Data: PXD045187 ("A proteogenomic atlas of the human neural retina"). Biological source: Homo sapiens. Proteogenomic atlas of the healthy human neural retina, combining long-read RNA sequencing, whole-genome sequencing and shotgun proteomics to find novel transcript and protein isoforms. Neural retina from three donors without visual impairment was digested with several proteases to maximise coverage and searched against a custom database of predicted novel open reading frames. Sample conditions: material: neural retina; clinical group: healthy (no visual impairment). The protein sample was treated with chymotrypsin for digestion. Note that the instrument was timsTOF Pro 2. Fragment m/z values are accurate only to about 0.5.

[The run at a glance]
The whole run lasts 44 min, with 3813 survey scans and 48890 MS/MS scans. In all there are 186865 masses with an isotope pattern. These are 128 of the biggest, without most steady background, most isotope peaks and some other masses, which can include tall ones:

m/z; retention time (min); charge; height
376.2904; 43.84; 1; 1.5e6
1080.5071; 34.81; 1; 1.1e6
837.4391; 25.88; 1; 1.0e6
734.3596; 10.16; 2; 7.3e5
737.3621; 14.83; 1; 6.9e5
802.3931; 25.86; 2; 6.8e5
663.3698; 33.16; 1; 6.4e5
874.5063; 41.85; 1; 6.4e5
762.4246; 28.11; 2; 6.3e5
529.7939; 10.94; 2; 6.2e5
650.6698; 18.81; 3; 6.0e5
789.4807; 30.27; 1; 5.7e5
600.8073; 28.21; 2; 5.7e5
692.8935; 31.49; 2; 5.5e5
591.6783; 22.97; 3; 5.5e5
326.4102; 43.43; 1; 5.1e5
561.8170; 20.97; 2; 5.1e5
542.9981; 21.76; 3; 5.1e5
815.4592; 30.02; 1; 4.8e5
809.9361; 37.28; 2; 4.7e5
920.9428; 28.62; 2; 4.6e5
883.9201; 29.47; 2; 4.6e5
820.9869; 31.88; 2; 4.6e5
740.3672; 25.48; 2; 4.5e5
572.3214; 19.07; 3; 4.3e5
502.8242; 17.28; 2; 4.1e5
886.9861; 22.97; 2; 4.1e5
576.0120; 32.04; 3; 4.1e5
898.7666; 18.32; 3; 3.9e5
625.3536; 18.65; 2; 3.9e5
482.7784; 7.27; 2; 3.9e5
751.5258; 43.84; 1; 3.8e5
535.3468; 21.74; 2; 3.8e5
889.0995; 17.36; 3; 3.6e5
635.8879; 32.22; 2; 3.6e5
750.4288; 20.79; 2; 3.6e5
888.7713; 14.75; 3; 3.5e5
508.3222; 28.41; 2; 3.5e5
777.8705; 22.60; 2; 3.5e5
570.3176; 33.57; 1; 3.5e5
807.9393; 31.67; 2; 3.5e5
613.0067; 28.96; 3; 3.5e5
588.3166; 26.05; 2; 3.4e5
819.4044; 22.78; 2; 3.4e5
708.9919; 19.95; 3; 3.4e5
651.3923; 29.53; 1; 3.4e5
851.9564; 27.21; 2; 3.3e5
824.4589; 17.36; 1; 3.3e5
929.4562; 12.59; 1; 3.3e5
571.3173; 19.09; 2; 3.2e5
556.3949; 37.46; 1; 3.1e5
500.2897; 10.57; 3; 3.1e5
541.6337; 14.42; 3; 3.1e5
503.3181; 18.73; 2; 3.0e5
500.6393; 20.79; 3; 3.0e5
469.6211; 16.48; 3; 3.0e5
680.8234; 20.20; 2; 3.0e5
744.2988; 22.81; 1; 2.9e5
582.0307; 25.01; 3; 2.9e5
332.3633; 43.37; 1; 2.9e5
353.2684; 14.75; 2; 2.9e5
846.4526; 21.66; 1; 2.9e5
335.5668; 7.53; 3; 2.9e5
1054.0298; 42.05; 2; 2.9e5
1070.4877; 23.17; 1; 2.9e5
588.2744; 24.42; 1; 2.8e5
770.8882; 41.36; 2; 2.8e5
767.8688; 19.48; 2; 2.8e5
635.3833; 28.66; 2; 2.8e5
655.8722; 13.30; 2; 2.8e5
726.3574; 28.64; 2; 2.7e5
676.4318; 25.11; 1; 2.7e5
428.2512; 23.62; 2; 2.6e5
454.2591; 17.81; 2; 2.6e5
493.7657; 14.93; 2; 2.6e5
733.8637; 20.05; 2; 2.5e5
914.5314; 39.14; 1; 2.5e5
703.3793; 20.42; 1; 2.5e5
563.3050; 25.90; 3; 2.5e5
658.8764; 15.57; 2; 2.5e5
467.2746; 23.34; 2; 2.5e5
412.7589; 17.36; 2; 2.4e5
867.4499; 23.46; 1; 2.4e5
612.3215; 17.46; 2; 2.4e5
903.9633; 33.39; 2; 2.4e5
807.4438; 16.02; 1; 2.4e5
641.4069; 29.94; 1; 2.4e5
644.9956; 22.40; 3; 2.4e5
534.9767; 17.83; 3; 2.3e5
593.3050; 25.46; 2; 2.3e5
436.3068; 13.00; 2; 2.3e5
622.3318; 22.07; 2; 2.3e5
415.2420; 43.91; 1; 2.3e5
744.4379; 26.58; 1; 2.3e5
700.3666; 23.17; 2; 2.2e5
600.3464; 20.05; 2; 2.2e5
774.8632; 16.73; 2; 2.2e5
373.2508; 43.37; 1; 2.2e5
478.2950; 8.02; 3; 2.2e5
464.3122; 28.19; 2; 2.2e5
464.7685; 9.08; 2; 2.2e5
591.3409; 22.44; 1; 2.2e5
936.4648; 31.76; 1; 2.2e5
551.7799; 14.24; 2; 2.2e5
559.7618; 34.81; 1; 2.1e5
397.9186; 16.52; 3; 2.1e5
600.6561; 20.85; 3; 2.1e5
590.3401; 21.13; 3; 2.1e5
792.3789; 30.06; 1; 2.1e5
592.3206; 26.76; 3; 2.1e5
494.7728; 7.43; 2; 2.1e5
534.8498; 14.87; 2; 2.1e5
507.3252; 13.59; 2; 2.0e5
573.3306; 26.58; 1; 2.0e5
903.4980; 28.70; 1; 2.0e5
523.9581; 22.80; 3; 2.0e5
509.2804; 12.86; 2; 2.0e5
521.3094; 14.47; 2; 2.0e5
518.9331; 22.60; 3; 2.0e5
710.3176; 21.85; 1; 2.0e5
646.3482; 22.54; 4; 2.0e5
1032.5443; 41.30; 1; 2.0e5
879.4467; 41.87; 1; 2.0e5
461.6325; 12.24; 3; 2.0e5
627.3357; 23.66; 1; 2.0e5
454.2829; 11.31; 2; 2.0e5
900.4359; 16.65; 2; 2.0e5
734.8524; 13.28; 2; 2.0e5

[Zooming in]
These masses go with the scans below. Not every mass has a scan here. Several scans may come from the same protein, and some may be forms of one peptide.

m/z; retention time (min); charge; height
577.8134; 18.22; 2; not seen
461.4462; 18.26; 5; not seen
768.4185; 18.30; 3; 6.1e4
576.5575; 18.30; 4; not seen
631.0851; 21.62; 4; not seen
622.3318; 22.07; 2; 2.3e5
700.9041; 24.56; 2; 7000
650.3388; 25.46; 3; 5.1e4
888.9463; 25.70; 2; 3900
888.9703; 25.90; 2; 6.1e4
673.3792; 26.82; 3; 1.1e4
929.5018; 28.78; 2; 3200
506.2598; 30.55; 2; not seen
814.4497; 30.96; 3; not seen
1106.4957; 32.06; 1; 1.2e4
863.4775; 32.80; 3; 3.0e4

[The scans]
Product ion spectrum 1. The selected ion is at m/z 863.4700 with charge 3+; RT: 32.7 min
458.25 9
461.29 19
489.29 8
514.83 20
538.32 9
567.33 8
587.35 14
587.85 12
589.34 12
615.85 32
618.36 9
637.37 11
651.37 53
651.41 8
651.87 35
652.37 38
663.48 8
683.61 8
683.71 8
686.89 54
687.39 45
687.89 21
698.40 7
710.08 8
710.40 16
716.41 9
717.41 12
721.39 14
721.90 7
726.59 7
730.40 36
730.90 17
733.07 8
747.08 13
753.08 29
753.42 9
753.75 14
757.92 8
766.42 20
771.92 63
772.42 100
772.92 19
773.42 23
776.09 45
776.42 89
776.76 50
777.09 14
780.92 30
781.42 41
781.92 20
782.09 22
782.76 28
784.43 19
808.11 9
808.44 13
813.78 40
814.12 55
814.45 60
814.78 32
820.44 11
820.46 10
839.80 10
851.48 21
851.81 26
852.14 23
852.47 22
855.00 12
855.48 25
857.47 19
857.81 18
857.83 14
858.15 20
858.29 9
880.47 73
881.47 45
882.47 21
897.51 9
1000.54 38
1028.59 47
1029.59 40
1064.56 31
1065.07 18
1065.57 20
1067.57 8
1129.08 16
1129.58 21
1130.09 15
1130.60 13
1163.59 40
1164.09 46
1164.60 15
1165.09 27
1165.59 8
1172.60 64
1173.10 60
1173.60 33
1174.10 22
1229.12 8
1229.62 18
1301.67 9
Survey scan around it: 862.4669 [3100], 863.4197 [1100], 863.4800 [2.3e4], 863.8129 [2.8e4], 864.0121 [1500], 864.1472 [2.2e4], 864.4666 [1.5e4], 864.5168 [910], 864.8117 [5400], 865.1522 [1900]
First choice: FSRVQVYPPVGAASTPTKLQESLL
Match confidence: 99%
Interpreted peaks: 461.29 = y4; 589.34 = y5; 1028.59 = y9; 1129.58 = y10; 757.92 = y15²⁺; 855.00 = y17²⁺; 618.36 = b5; 717.41 = b6; 880.47 = b7; 489.29 = b8²⁺; 587.35 = b10²⁺; 615.85 = b11²⁺; 1301.67 = b12; 651.37 = b12²⁺; 686.89 = b13²⁺; 730.40 = b14²⁺; 780.92 = b15²⁺; 1000.54 = b19²⁺; 1064.56 = b20²⁺; 710.08 = b20³⁺; 1129.08 = b21²⁺; 1172.60 = b22²⁺; 1229.12 = b23²⁺; 881.47 = b7+i

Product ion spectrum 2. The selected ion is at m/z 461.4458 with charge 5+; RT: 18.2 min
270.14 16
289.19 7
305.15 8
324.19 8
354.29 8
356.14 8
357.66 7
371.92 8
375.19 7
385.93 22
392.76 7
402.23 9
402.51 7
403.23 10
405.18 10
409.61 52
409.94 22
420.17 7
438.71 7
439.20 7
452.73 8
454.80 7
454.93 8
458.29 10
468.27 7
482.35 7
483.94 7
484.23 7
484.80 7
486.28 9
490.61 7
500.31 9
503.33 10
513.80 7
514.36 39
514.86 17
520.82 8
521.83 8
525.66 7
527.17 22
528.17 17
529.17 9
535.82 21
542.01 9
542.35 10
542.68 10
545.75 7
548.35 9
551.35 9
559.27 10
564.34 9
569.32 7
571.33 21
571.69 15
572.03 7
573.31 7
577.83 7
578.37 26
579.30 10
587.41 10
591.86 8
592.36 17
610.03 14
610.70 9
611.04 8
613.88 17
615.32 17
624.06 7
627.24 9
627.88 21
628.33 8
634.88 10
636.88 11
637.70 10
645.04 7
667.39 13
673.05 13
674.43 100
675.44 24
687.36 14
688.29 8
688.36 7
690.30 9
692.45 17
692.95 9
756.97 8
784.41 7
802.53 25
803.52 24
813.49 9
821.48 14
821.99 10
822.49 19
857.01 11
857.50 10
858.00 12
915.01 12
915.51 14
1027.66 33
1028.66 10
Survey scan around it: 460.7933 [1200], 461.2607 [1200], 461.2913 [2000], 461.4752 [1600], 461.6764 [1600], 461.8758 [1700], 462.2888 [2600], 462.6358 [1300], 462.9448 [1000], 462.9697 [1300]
First choice: ATDSTDAEEDKIPKKSSVRLL
Match confidence: 99%
Interpreted peaks: 500.31 = y4; 587.41 = y5; 674.43 = y6; 802.53 = y7; 1027.66 = y9; 514.36 = y9²⁺; 634.88 = y11²⁺; 692.45 = y12²⁺; 756.97 = y13²⁺; 821.48 = y14²⁺; 857.01 = y15²⁺; 375.19 = b4; 482.35 = y4-H2O; 569.32 = y5-H2O; 270.14 = b3-H2O; 687.36 = b13²⁺ or b19³⁺; 675.44 = y6+i; 1028.66 = y9+i

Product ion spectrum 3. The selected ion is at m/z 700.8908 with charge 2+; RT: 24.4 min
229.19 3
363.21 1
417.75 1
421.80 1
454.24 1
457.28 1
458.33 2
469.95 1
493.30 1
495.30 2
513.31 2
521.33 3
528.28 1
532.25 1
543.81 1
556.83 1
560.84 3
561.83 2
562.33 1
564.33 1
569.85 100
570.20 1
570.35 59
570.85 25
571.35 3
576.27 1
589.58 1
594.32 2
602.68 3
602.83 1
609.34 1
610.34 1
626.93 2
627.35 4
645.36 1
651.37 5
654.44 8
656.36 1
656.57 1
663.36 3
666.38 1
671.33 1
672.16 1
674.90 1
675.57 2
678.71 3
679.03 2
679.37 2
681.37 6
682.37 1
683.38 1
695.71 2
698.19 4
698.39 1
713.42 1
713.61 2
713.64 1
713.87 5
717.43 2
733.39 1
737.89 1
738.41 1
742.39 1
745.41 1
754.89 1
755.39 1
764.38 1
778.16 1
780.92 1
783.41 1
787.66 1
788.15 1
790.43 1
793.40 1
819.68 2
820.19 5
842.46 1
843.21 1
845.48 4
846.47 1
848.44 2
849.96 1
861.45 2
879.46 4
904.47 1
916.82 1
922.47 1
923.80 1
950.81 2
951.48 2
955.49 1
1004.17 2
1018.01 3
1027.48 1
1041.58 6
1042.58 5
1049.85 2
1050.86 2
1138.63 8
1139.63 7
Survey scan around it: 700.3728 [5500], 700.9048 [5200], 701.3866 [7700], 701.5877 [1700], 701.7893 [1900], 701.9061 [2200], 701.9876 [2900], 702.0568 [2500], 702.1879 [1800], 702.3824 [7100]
First choice: VYPPVGAASTPTKL
Match confidence: 98%
Interpreted peaks: 845.48 = y9; 1041.58 = y11; 521.33 = y11²⁺; 1138.63 = y12; 569.85 = y12²⁺; 651.37 = y13²⁺; 846.47 = y9+i; 1042.58 = y11+i; 1139.63 = y12+i

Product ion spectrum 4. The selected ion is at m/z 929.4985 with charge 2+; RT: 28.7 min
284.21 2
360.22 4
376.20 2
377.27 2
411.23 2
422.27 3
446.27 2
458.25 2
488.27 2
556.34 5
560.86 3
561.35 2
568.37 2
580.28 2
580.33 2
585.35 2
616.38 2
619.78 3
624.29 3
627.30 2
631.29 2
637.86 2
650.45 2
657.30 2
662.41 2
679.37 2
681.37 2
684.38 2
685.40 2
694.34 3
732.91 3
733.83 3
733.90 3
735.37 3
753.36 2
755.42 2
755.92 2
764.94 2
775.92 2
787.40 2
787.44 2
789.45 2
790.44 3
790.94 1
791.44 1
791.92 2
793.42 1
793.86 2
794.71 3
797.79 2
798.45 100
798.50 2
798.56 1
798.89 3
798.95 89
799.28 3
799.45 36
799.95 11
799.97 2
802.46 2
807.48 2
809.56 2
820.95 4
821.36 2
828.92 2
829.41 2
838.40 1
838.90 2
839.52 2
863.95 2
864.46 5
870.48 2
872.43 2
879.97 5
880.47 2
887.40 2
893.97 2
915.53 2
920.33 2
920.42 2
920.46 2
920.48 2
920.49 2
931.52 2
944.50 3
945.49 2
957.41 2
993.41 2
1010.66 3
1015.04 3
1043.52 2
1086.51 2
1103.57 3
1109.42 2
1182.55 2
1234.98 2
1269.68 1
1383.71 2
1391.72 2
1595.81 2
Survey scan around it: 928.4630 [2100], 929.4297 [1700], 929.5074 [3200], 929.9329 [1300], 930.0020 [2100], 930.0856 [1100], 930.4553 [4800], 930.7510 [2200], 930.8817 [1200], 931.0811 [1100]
First choice: VYPPVGAASTPTKLQESL
Match confidence: 98%
Interpreted peaks: 915.53 = y8; 1103.57 = y10; 798.45 = y16²⁺; 879.97 = y17²⁺; 360.22 = b3; 556.34 = b5; 684.38 = b7; 458.25 = y4-H2O; 585.35 = a6

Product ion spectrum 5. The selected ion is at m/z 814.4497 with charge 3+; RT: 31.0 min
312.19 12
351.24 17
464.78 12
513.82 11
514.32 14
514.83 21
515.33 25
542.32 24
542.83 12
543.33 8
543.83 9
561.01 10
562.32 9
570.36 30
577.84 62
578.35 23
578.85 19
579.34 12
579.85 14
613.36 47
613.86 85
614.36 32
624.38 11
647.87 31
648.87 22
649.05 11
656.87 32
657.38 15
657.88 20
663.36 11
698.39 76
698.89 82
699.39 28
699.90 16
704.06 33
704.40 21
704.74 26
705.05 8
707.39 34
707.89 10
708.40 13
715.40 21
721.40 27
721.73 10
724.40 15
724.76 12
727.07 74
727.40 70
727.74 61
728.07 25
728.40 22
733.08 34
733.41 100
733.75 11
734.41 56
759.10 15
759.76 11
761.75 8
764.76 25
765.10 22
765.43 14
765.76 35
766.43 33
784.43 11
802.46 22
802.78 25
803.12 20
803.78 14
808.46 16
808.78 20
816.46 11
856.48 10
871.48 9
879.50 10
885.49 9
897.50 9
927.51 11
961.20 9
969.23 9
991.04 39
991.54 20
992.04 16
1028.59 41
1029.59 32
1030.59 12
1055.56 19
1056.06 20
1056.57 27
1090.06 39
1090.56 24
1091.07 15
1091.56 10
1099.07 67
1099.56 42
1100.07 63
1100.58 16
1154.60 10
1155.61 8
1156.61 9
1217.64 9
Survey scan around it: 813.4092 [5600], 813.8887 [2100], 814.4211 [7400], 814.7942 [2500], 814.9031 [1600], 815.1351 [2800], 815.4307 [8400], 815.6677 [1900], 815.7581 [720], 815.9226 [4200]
Relative to scan 1, this peptide measures about 147.06 Da lighter. Recurring here: that scan's y9. Moved by the same mass, divided by the ion's charge: that scan's b6 to 570.36 (b5 here), b7 to 733.41 (b6 here), b10²⁺ to 513.82 (b9²⁺ here), b12 to 1154.60 (b11 here), b12²⁺ to 577.84 (b11²⁺ here).
First choice: SRVQVYPPVGAASTPTKLQESLL
Match confidence: 99%
Interpreted peaks: 1028.59 = y9; 570.36 = b5; 733.41 = b6; 513.82 = b9²⁺; 1154.60 = b11; 577.84 = b11²⁺; 613.36 = b12²⁺; 656.87 = b13²⁺; 707.39 = b14²⁺; 991.04 = b19²⁺; 1099.07 = b21²⁺; 715.40 = b6-H2O; 542.32 = b10²⁺ or a5; 1055.56 = b20²⁺ or a10; 808.78 = p-H2O³⁺; 1029.59 = y9+i

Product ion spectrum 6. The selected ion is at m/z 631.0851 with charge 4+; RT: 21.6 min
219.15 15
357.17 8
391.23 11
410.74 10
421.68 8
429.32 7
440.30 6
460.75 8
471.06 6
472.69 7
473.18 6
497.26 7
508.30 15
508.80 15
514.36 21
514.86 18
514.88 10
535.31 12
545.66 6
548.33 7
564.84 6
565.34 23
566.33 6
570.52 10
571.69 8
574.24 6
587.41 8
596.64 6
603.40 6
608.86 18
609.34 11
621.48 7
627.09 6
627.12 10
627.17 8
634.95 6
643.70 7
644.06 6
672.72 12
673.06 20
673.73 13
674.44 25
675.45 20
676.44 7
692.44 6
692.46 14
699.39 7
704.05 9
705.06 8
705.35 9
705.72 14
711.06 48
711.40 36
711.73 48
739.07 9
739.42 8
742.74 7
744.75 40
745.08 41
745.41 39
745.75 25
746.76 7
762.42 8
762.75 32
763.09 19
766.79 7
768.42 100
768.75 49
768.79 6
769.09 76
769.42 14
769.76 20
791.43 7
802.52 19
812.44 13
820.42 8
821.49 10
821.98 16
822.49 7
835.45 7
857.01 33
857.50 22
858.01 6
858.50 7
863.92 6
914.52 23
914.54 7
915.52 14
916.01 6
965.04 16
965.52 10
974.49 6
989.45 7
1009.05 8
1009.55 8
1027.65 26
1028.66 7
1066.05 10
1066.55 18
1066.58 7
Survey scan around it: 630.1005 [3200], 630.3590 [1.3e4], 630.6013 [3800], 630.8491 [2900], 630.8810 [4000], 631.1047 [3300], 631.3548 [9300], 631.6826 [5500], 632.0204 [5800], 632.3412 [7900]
Against scan 2, this peptide measures about 218.12 Da heavier. The peaks in common include that scan's y6, y7, y9, y9²⁺, y11²⁺, y12²⁺, y14²⁺ and y15²⁺.
First choice: AFATDSTDAEEDKIPKKSSVRLL
Match confidence: 99%
Interpreted peaks: 587.41 = y5; 674.44 = y6; 802.52 = y7; 1027.65 = y9; 514.36 = y9²⁺; 634.95 = y11²⁺; 692.46 = y12²⁺; 821.49 = y14²⁺; 857.01 = y15²⁺; 914.52 = y16²⁺; 965.04 = y17²⁺; 1066.55 = y19²⁺; 711.06 = y19³⁺; 745.08 = y20³⁺; 768.42 = y21³⁺; 219.15 = b2; 391.23 = b4; 1028.66 = y9+i

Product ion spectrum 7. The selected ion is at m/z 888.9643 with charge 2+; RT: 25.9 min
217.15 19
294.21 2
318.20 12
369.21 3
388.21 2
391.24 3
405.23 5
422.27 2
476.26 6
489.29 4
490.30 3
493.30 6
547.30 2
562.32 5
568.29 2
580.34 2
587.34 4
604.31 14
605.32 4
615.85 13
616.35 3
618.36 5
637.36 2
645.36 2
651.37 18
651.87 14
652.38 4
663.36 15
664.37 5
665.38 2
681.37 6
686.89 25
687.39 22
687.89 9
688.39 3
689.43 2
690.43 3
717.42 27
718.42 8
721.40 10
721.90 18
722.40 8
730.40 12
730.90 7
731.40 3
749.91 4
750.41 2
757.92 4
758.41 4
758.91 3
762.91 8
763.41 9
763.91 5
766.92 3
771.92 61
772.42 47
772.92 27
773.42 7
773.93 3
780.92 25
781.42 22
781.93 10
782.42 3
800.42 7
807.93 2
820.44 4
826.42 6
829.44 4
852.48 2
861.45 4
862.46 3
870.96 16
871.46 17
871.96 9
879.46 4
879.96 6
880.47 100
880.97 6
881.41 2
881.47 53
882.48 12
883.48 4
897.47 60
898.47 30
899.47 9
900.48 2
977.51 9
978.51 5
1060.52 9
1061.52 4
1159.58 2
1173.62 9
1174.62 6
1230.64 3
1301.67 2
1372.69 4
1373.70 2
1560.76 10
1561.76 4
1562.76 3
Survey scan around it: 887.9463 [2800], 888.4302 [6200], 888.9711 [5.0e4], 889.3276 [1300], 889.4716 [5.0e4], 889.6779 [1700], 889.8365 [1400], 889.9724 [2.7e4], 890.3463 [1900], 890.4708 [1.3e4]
Against scan 1, this peptide measures about 811.47 Da lighter. Recurring here: scan 1's b5, b6, b11²⁺, b12, b12²⁺, b13²⁺, b14²⁺ and b15²⁺. Moved by the same mass: that scan's y10 to 318.20 (y3 here).
First choice: FSRVQVYPPVGAASTPT
Match confidence: 99%
Interpreted peaks: 318.20 = y3; 405.23 = y4; 476.26 = y5; 547.30 = y6; 604.31 = y7; 800.42 = y9; 897.47 = y10; 1060.52 = y11; 1159.58 = y12; 771.92 = y15²⁺; 391.24 = b3; 490.30 = b4; 618.36 = b5; 717.42 = b6; 977.51 = b8; 1173.62 = b10; 1230.64 = b11; 615.85 = b11²⁺; 1301.67 = b12; 651.37 = b12²⁺; 1372.69 = b13; 686.89 = b13²⁺; 730.40 = b14²⁺; 1560.76 = b15; 780.92 = b15²⁺; 388.21 = y4-NH3; 879.46 = y10-H2O; 852.48 = a7; 217.15 = y2 or b2-H2O; 879.96 = p-H2O²⁺; 605.32 = y7+i; 718.42 = b6+i; 898.47 = y10+i; 978.51 = b8+i; 1061.52 = y11+i; 1174.62 = b10+i; 1373.70 = b13+i; 1561.76 = b15+i

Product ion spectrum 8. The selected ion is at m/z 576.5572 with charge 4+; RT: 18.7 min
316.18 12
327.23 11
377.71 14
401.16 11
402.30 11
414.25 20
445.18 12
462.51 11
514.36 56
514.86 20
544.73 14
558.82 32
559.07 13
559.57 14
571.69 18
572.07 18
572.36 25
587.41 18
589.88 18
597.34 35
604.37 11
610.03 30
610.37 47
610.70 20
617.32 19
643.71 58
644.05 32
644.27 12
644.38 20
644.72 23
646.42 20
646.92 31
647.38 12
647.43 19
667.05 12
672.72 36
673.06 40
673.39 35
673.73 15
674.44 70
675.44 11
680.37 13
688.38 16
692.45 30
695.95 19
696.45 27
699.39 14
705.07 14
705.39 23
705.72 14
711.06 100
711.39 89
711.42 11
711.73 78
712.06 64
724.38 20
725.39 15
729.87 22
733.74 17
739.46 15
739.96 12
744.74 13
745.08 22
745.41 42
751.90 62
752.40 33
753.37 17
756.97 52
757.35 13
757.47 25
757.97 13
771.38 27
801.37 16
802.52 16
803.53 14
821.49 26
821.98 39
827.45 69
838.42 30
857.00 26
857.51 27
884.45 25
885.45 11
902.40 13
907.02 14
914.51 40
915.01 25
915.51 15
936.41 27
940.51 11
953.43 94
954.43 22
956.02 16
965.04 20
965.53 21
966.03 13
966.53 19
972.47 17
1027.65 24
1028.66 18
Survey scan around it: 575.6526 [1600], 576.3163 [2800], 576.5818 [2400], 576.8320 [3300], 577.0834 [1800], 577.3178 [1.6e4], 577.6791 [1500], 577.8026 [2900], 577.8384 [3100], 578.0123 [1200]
The same neutral mass as scan 2, at another charge and at about the same time. Shared peaks include that scan's y6, y7, y9, y9²⁺, y12²⁺, y13²⁺, y14²⁺ and y15²⁺.
First choice: ATDSTDAEEDKIPKKSSVRLL
Match confidence: 99%
Interpreted peaks: 401.16 = y3; 587.41 = y5; 674.44 = y6; 802.52 = y7; 1027.65 = y9; 514.36 = y9²⁺; 692.45 = y12²⁺; 756.97 = y13²⁺; 821.49 = y14²⁺; 857.00 = y15²⁺; 914.51 = y16²⁺; 610.37 = y16³⁺; 965.04 = y17²⁺; 643.71 = y17³⁺; 673.06 = y18³⁺; 711.06 = y19³⁺; 902.40 = b17²⁺ or b9-H2O; 675.44 = y6+i; 1028.66 = y9+i

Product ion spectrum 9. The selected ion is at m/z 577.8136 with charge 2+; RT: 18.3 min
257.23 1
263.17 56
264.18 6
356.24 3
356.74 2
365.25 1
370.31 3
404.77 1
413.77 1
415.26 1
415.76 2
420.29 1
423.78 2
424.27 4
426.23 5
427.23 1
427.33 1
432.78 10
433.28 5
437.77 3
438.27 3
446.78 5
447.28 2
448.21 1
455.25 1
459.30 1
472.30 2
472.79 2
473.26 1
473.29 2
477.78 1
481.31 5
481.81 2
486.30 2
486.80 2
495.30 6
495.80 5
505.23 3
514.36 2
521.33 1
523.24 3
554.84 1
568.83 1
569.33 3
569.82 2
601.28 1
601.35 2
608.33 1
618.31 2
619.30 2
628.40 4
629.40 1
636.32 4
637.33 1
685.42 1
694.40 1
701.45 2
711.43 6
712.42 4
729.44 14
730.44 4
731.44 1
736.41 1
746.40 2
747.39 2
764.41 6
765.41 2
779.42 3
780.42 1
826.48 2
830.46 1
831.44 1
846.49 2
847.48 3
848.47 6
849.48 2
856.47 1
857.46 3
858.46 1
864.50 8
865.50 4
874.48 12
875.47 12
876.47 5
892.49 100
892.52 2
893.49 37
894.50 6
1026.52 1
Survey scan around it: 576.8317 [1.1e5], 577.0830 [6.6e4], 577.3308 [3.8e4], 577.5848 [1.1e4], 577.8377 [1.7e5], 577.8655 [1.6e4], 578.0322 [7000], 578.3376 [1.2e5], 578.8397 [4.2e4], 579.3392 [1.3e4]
First choice: KKLGSNTYPF
Match confidence: 99%
Interpreted peaks: 263.17 = y2; 426.23 = y3; 370.31 = b3; 514.36 = b5; 628.40 = b6; 729.44 = b7; 892.49 = b8; 711.43 = b7-H2O; 874.48 = b8-H2O; 864.50 = a8; 629.40 = b6+i; 730.44 = b7+i

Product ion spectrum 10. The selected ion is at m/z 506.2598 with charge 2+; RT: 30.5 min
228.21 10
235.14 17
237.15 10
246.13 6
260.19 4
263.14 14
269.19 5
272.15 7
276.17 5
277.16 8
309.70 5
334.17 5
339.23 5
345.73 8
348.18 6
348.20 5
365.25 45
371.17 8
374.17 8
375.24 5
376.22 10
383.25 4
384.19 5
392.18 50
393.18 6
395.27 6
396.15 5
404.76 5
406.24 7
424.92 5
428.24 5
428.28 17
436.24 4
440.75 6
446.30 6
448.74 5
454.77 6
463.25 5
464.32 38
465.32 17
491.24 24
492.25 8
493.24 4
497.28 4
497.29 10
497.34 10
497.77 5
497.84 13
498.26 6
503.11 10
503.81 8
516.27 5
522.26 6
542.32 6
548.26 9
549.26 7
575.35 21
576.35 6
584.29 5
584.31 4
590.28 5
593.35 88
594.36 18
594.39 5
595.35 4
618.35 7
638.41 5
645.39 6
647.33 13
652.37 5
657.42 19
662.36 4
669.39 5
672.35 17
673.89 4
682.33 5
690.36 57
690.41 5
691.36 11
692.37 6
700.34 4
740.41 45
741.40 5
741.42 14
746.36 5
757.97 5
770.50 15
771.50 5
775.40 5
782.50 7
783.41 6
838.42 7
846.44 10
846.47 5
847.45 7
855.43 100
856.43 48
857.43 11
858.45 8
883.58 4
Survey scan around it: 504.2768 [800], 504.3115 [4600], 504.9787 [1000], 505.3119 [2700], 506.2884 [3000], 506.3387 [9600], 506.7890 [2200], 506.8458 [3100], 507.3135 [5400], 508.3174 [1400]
First choice: GVDFEVKAF
Match confidence: 99%
Interpreted peaks: 237.15 = y2; 365.25 = y3; 464.32 = y4; 593.35 = y5; 740.41 = y6; 855.43 = y7; 428.28 = y7²⁺; 272.15 = b3; 548.26 = b5; 647.33 = b6; 775.40 = b7; 846.44 = b8; 348.18 = y3-NH3; 575.35 = y5-H2O; 838.42 = y7-NH3; 497.29 = p-H2O²⁺; 594.36 = y5+i; 741.40 = y6+i; 856.43 = y7+i

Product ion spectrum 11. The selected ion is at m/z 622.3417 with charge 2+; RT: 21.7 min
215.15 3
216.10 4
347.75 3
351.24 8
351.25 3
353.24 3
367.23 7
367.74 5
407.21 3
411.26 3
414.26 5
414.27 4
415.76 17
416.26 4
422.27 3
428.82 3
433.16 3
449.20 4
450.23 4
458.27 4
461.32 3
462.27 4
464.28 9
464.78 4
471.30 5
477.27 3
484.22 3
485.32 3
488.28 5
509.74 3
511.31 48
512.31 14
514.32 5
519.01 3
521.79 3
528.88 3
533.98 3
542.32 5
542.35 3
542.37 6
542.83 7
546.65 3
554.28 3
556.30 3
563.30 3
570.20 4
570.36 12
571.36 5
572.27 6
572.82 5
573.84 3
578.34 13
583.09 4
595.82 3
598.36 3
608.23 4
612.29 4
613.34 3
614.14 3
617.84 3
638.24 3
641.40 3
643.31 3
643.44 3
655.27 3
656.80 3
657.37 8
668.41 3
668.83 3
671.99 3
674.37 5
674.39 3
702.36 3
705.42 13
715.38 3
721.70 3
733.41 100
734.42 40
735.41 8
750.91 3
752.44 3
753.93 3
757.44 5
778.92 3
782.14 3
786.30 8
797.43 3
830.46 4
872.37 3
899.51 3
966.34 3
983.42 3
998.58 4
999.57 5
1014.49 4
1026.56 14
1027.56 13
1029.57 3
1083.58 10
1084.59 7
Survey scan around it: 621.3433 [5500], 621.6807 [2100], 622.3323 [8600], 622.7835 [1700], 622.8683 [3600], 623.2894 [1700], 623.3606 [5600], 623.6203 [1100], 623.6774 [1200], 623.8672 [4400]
First choice: SRVQVYPPVGAA
Match confidence: 99%
Interpreted peaks: 414.26 = y5; 511.31 = y6; 674.37 = y7; 471.30 = b4; 570.36 = b5; 733.41 = b6; 830.46 = b7; 415.76 = b7²⁺; 464.28 = b8²⁺; 1026.56 = b9; 1083.58 = b10; 715.38 = b6-H2O; 705.42 = a6; 512.31 = y6+i; 571.36 = b5+i; 734.42 = b6+i; 1084.59 = b10+i

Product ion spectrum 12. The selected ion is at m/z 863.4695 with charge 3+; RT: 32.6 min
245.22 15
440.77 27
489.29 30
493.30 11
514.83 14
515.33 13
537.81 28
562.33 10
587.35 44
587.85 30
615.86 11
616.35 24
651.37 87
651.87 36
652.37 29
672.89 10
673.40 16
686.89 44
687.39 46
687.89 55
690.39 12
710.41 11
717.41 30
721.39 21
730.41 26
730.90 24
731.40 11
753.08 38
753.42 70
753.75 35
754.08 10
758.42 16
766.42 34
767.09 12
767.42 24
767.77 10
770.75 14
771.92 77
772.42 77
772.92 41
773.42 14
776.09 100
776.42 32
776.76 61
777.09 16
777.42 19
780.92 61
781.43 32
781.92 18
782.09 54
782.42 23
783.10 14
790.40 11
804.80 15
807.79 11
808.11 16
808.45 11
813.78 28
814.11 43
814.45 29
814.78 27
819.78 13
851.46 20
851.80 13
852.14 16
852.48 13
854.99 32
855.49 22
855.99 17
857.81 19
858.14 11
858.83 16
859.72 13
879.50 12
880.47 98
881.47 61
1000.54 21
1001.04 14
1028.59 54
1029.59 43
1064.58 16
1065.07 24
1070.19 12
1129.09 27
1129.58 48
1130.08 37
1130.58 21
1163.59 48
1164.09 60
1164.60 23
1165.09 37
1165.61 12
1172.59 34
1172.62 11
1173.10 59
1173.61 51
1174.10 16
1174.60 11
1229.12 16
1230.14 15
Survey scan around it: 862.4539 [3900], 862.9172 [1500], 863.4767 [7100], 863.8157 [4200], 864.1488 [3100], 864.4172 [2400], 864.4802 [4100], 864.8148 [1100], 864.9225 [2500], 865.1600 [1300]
Same precursor as scan 1 and at about the same time. Shared peaks include scan 1's b15²⁺, b19²⁺, b21²⁺, b23²⁺, y9, y10, y15²⁺ and y17²⁺.
First choice: FSRVQVYPPVGAASTPTKLQESLL
Match confidence: 99%
Interpreted peaks: 245.22 = y2; 1028.59 = y9; 514.83 = y9²⁺; 1129.58 = y10; 758.42 = y15²⁺; 854.99 = y17²⁺; 717.41 = b6; 880.47 = b7; 440.77 = b7²⁺; 489.29 = b8²⁺; 537.81 = b9²⁺; 1173.61 = b10; 587.35 = b10²⁺; 615.86 = b11²⁺; 651.37 = b12²⁺; 686.89 = b13²⁺; 730.41 = b14²⁺; 780.92 = b15²⁺; 1000.54 = b19²⁺; 1065.07 = b20²⁺; 1129.09 = b21²⁺; 753.42 = b21³⁺; 1173.10 = b22²⁺; 1229.12 = b23²⁺; 721.39 = b14-H2O²⁺; 857.81 = p-H2O³⁺; 881.47 = b7+i; 1029.59 = y9+i

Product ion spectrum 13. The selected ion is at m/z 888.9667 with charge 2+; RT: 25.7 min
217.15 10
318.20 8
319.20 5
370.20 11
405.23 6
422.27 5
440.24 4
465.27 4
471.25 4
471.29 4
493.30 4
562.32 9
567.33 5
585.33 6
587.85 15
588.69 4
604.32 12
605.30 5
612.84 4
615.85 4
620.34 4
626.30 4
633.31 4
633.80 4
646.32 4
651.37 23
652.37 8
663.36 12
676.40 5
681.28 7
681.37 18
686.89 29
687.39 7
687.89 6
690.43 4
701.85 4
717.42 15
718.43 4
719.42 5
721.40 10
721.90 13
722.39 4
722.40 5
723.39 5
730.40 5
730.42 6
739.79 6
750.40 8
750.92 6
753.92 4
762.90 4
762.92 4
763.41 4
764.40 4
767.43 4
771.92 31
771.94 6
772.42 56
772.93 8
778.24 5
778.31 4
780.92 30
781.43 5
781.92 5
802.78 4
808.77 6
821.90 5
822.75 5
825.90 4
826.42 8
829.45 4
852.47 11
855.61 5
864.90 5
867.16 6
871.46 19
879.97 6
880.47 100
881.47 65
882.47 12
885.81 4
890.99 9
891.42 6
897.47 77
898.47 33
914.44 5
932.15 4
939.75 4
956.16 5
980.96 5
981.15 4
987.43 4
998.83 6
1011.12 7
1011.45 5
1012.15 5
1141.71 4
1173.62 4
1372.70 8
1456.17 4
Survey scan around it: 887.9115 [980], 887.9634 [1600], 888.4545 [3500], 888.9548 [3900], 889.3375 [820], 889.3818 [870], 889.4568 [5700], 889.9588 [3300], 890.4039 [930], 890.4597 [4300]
Same precursor as scan 7 and at about the same time. Shared peaks include scan 7's b13, b13²⁺, b15²⁺, y3, y4, y7, y10 and y15²⁺.
First choice: FSRVQVYPPVGAASTPT
Match confidence: 99%
Interpreted peaks: 318.20 = y3; 405.23 = y4; 604.32 = y7; 897.47 = y10; 771.92 = y15²⁺; 717.42 = b6; 1173.62 = b10; 651.37 = b12²⁺; 1372.70 = b13; 686.89 = b13²⁺; 780.92 = b15²⁺; 721.40 = b14-H2O²⁺; 852.47 = a7; 217.15 = y2 or b2-H2O; 605.30 = y7+i; 718.43 = b6+i; 898.47 = y10+i

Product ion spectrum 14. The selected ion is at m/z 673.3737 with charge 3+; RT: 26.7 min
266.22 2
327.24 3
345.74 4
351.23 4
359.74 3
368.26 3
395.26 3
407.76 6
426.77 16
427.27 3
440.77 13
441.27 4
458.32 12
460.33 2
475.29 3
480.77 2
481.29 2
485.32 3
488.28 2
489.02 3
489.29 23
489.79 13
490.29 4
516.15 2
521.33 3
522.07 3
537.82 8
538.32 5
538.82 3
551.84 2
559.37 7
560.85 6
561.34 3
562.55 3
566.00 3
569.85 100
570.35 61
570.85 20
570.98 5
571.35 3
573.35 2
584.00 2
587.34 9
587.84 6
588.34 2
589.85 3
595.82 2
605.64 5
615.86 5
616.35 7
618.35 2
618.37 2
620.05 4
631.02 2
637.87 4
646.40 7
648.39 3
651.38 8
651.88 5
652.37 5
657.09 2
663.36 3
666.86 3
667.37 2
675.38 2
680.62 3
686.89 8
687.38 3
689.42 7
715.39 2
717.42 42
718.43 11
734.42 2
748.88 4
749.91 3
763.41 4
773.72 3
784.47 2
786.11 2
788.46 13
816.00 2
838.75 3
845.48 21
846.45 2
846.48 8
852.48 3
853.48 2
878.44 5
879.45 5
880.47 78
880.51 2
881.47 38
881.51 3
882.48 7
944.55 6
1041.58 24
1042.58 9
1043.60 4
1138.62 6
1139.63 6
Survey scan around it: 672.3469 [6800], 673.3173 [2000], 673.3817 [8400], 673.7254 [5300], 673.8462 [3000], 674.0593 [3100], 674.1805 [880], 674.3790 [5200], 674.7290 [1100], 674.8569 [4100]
Against scan 13, this peptide measures about 241.18 Da heavier. Shifted by that mass: scan 13's y3 to 559.37 (y5 here), y4 to 646.40 (y6 here), y7 to 845.48 (y9 here), y10 to 1138.62 (y12 here).
First choice: FSRVQVYPPVGAASTPTKL
Match confidence: 99%
Interpreted peaks: 458.32 = y4; 559.37 = y5; 646.40 = y6; 788.46 = y8; 845.48 = y9; 944.55 = y10; 1041.58 = y11; 521.33 = y11²⁺; 1138.62 = y12; 569.85 = y12²⁺; 618.37 = b5; 880.47 = b7; 440.77 = b7²⁺; 489.29 = b8²⁺; 537.82 = b9²⁺; 587.34 = b10²⁺; 717.42 = y7 or b6; 846.45 = y9+i; 1042.58 = y11+i

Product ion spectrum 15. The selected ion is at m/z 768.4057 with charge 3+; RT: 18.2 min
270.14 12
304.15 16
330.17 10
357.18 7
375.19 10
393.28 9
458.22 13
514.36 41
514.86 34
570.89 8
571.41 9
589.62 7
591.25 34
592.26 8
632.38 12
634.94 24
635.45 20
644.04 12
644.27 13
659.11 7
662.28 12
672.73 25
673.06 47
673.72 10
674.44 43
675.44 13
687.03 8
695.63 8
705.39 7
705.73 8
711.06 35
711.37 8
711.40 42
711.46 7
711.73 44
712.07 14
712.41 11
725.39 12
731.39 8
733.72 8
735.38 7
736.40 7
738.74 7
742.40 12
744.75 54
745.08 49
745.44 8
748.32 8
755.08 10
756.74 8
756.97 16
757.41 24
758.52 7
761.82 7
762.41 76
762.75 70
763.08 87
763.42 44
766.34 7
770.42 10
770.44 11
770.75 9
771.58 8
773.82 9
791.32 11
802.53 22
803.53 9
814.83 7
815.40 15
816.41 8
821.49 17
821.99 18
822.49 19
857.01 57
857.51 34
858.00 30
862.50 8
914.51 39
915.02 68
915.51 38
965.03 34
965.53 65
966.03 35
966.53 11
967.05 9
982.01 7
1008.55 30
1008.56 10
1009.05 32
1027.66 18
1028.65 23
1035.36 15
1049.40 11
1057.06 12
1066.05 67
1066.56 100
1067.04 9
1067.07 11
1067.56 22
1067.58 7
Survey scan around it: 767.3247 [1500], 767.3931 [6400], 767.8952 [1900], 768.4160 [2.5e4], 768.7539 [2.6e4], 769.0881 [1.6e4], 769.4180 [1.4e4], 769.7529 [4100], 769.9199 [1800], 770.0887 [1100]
The same neutral mass as scan 2, in a different charge state and at about the same time. The peaks in common include that scan's y6, y7, y9, y9²⁺, y11²⁺, y13²⁺, y14²⁺ and y15²⁺.
First choice: ATDSTDAEEDKIPKKSSVRLL
Match confidence: 99%
Interpreted peaks: 674.44 = y6; 802.53 = y7; 1027.66 = y9; 514.36 = y9²⁺; 570.89 = y10²⁺; 634.94 = y11²⁺; 757.41 = y13²⁺; 821.49 = y14²⁺; 857.01 = y15²⁺; 914.51 = y16²⁺; 965.53 = y17²⁺; 1009.05 = y18²⁺; 673.06 = y18³⁺; 1066.56 = y19²⁺; 711.40 = y19³⁺; 744.75 = y20³⁺; 375.19 = b4; 591.25 = b6; 662.28 = b7; 791.32 = b8; 1035.36 = b10; 815.40 = b15²⁺; 270.14 = b3-H2O; 357.18 = b4-H2O; 458.22 = b5-H2O; 644.27 = b7-H2O; 762.41 = p-H2O³⁺; 592.26 = b6+i; 675.44 = y6+i; 803.53 = y7+i

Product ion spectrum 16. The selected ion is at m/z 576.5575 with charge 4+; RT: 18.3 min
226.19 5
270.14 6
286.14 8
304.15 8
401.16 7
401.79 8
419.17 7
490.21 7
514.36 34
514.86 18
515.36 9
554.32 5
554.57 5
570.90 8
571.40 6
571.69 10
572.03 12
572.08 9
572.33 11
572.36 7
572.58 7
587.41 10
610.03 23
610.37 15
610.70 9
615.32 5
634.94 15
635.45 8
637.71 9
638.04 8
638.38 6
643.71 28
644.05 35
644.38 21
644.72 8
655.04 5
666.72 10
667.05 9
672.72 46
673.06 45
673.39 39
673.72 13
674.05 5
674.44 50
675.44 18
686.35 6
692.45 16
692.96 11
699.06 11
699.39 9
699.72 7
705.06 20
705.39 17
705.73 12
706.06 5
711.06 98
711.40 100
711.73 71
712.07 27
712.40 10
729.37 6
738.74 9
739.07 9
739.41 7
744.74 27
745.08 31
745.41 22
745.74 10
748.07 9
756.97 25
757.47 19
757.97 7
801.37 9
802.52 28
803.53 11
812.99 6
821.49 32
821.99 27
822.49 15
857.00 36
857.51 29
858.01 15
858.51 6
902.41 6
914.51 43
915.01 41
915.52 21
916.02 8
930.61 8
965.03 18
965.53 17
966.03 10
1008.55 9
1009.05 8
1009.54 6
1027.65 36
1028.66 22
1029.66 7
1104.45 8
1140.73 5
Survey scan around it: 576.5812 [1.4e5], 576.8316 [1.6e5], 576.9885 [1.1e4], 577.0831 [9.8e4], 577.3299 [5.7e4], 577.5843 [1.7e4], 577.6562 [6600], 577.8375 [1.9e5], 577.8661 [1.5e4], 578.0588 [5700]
The same precursor as scan 8 and at about the same time. The peaks in common include scan 8's y13²⁺, y14²⁺, y15²⁺, y16²⁺, y17²⁺, y17³⁺, y18³⁺ and y19³⁺.
First choice: ATDSTDAEEDKIPKKSSVRLL
Match confidence: 99%
Interpreted peaks: 401.16 = y3; 587.41 = y5; 674.44 = y6; 802.52 = y7; 401.79 = y7²⁺; 930.61 = y8; 1027.65 = y9; 514.36 = y9²⁺; 1140.73 = y10; 570.90 = y10²⁺; 634.94 = y11²⁺; 692.45 = y12²⁺; 756.97 = y13²⁺; 821.49 = y14²⁺; 857.00 = y15²⁺; 914.51 = y16²⁺; 965.03 = y17²⁺; 644.05 = y17³⁺; 1008.55 = y18²⁺; 672.72 = y18³⁺; 711.40 = y19³⁺; 745.08 = y20³⁺; 270.14 = b3-H2O; 572.33 = p-H2O⁴⁺; 675.44 = y6+i; 803.53 = y7+i; 1028.66 = y9+i

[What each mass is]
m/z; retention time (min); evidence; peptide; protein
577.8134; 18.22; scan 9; KKLGSNTYPF; SAG
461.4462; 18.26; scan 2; ATDSTDAEEDKIPKKSSVRLL; SAG
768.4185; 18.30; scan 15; ATDSTDAEEDKIPKKSSVRLL; SAG
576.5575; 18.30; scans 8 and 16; ATDSTDAEEDKIPKKSSVRLL; SAG
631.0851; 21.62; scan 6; AFATDSTDAEEDKIPKKSSVRLL; SAG
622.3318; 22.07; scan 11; SRVQVYPPVGAA; SAG
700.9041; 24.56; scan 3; VYPPVGAASTPTKL; SAG
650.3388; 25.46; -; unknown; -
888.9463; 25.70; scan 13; FSRVQVYPPVGAASTPT; SAG
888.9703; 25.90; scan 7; FSRVQVYPPVGAASTPT; SAG
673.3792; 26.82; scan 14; FSRVQVYPPVGAASTPTKL; SAG
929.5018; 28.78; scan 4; VYPPVGAASTPTKLQESL; SAG
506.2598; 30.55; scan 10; GVDFEVKAF; SAG
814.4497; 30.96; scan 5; SRVQVYPPVGAASTPTKLQESLL; SAG
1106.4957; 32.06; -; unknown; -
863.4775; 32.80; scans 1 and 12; FSRVQVYPPVGAASTPTKLQESLL; SAG

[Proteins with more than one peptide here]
- Scans 1, 2, 3, 4, 5, 6, 7, 8, 9, 10, 11, 12, 13, 14, 15 and 16: 11 peptides of S-arrestin (SAG, P10523). These scans cover residues 89-122 and 148-177 of its 405 residues.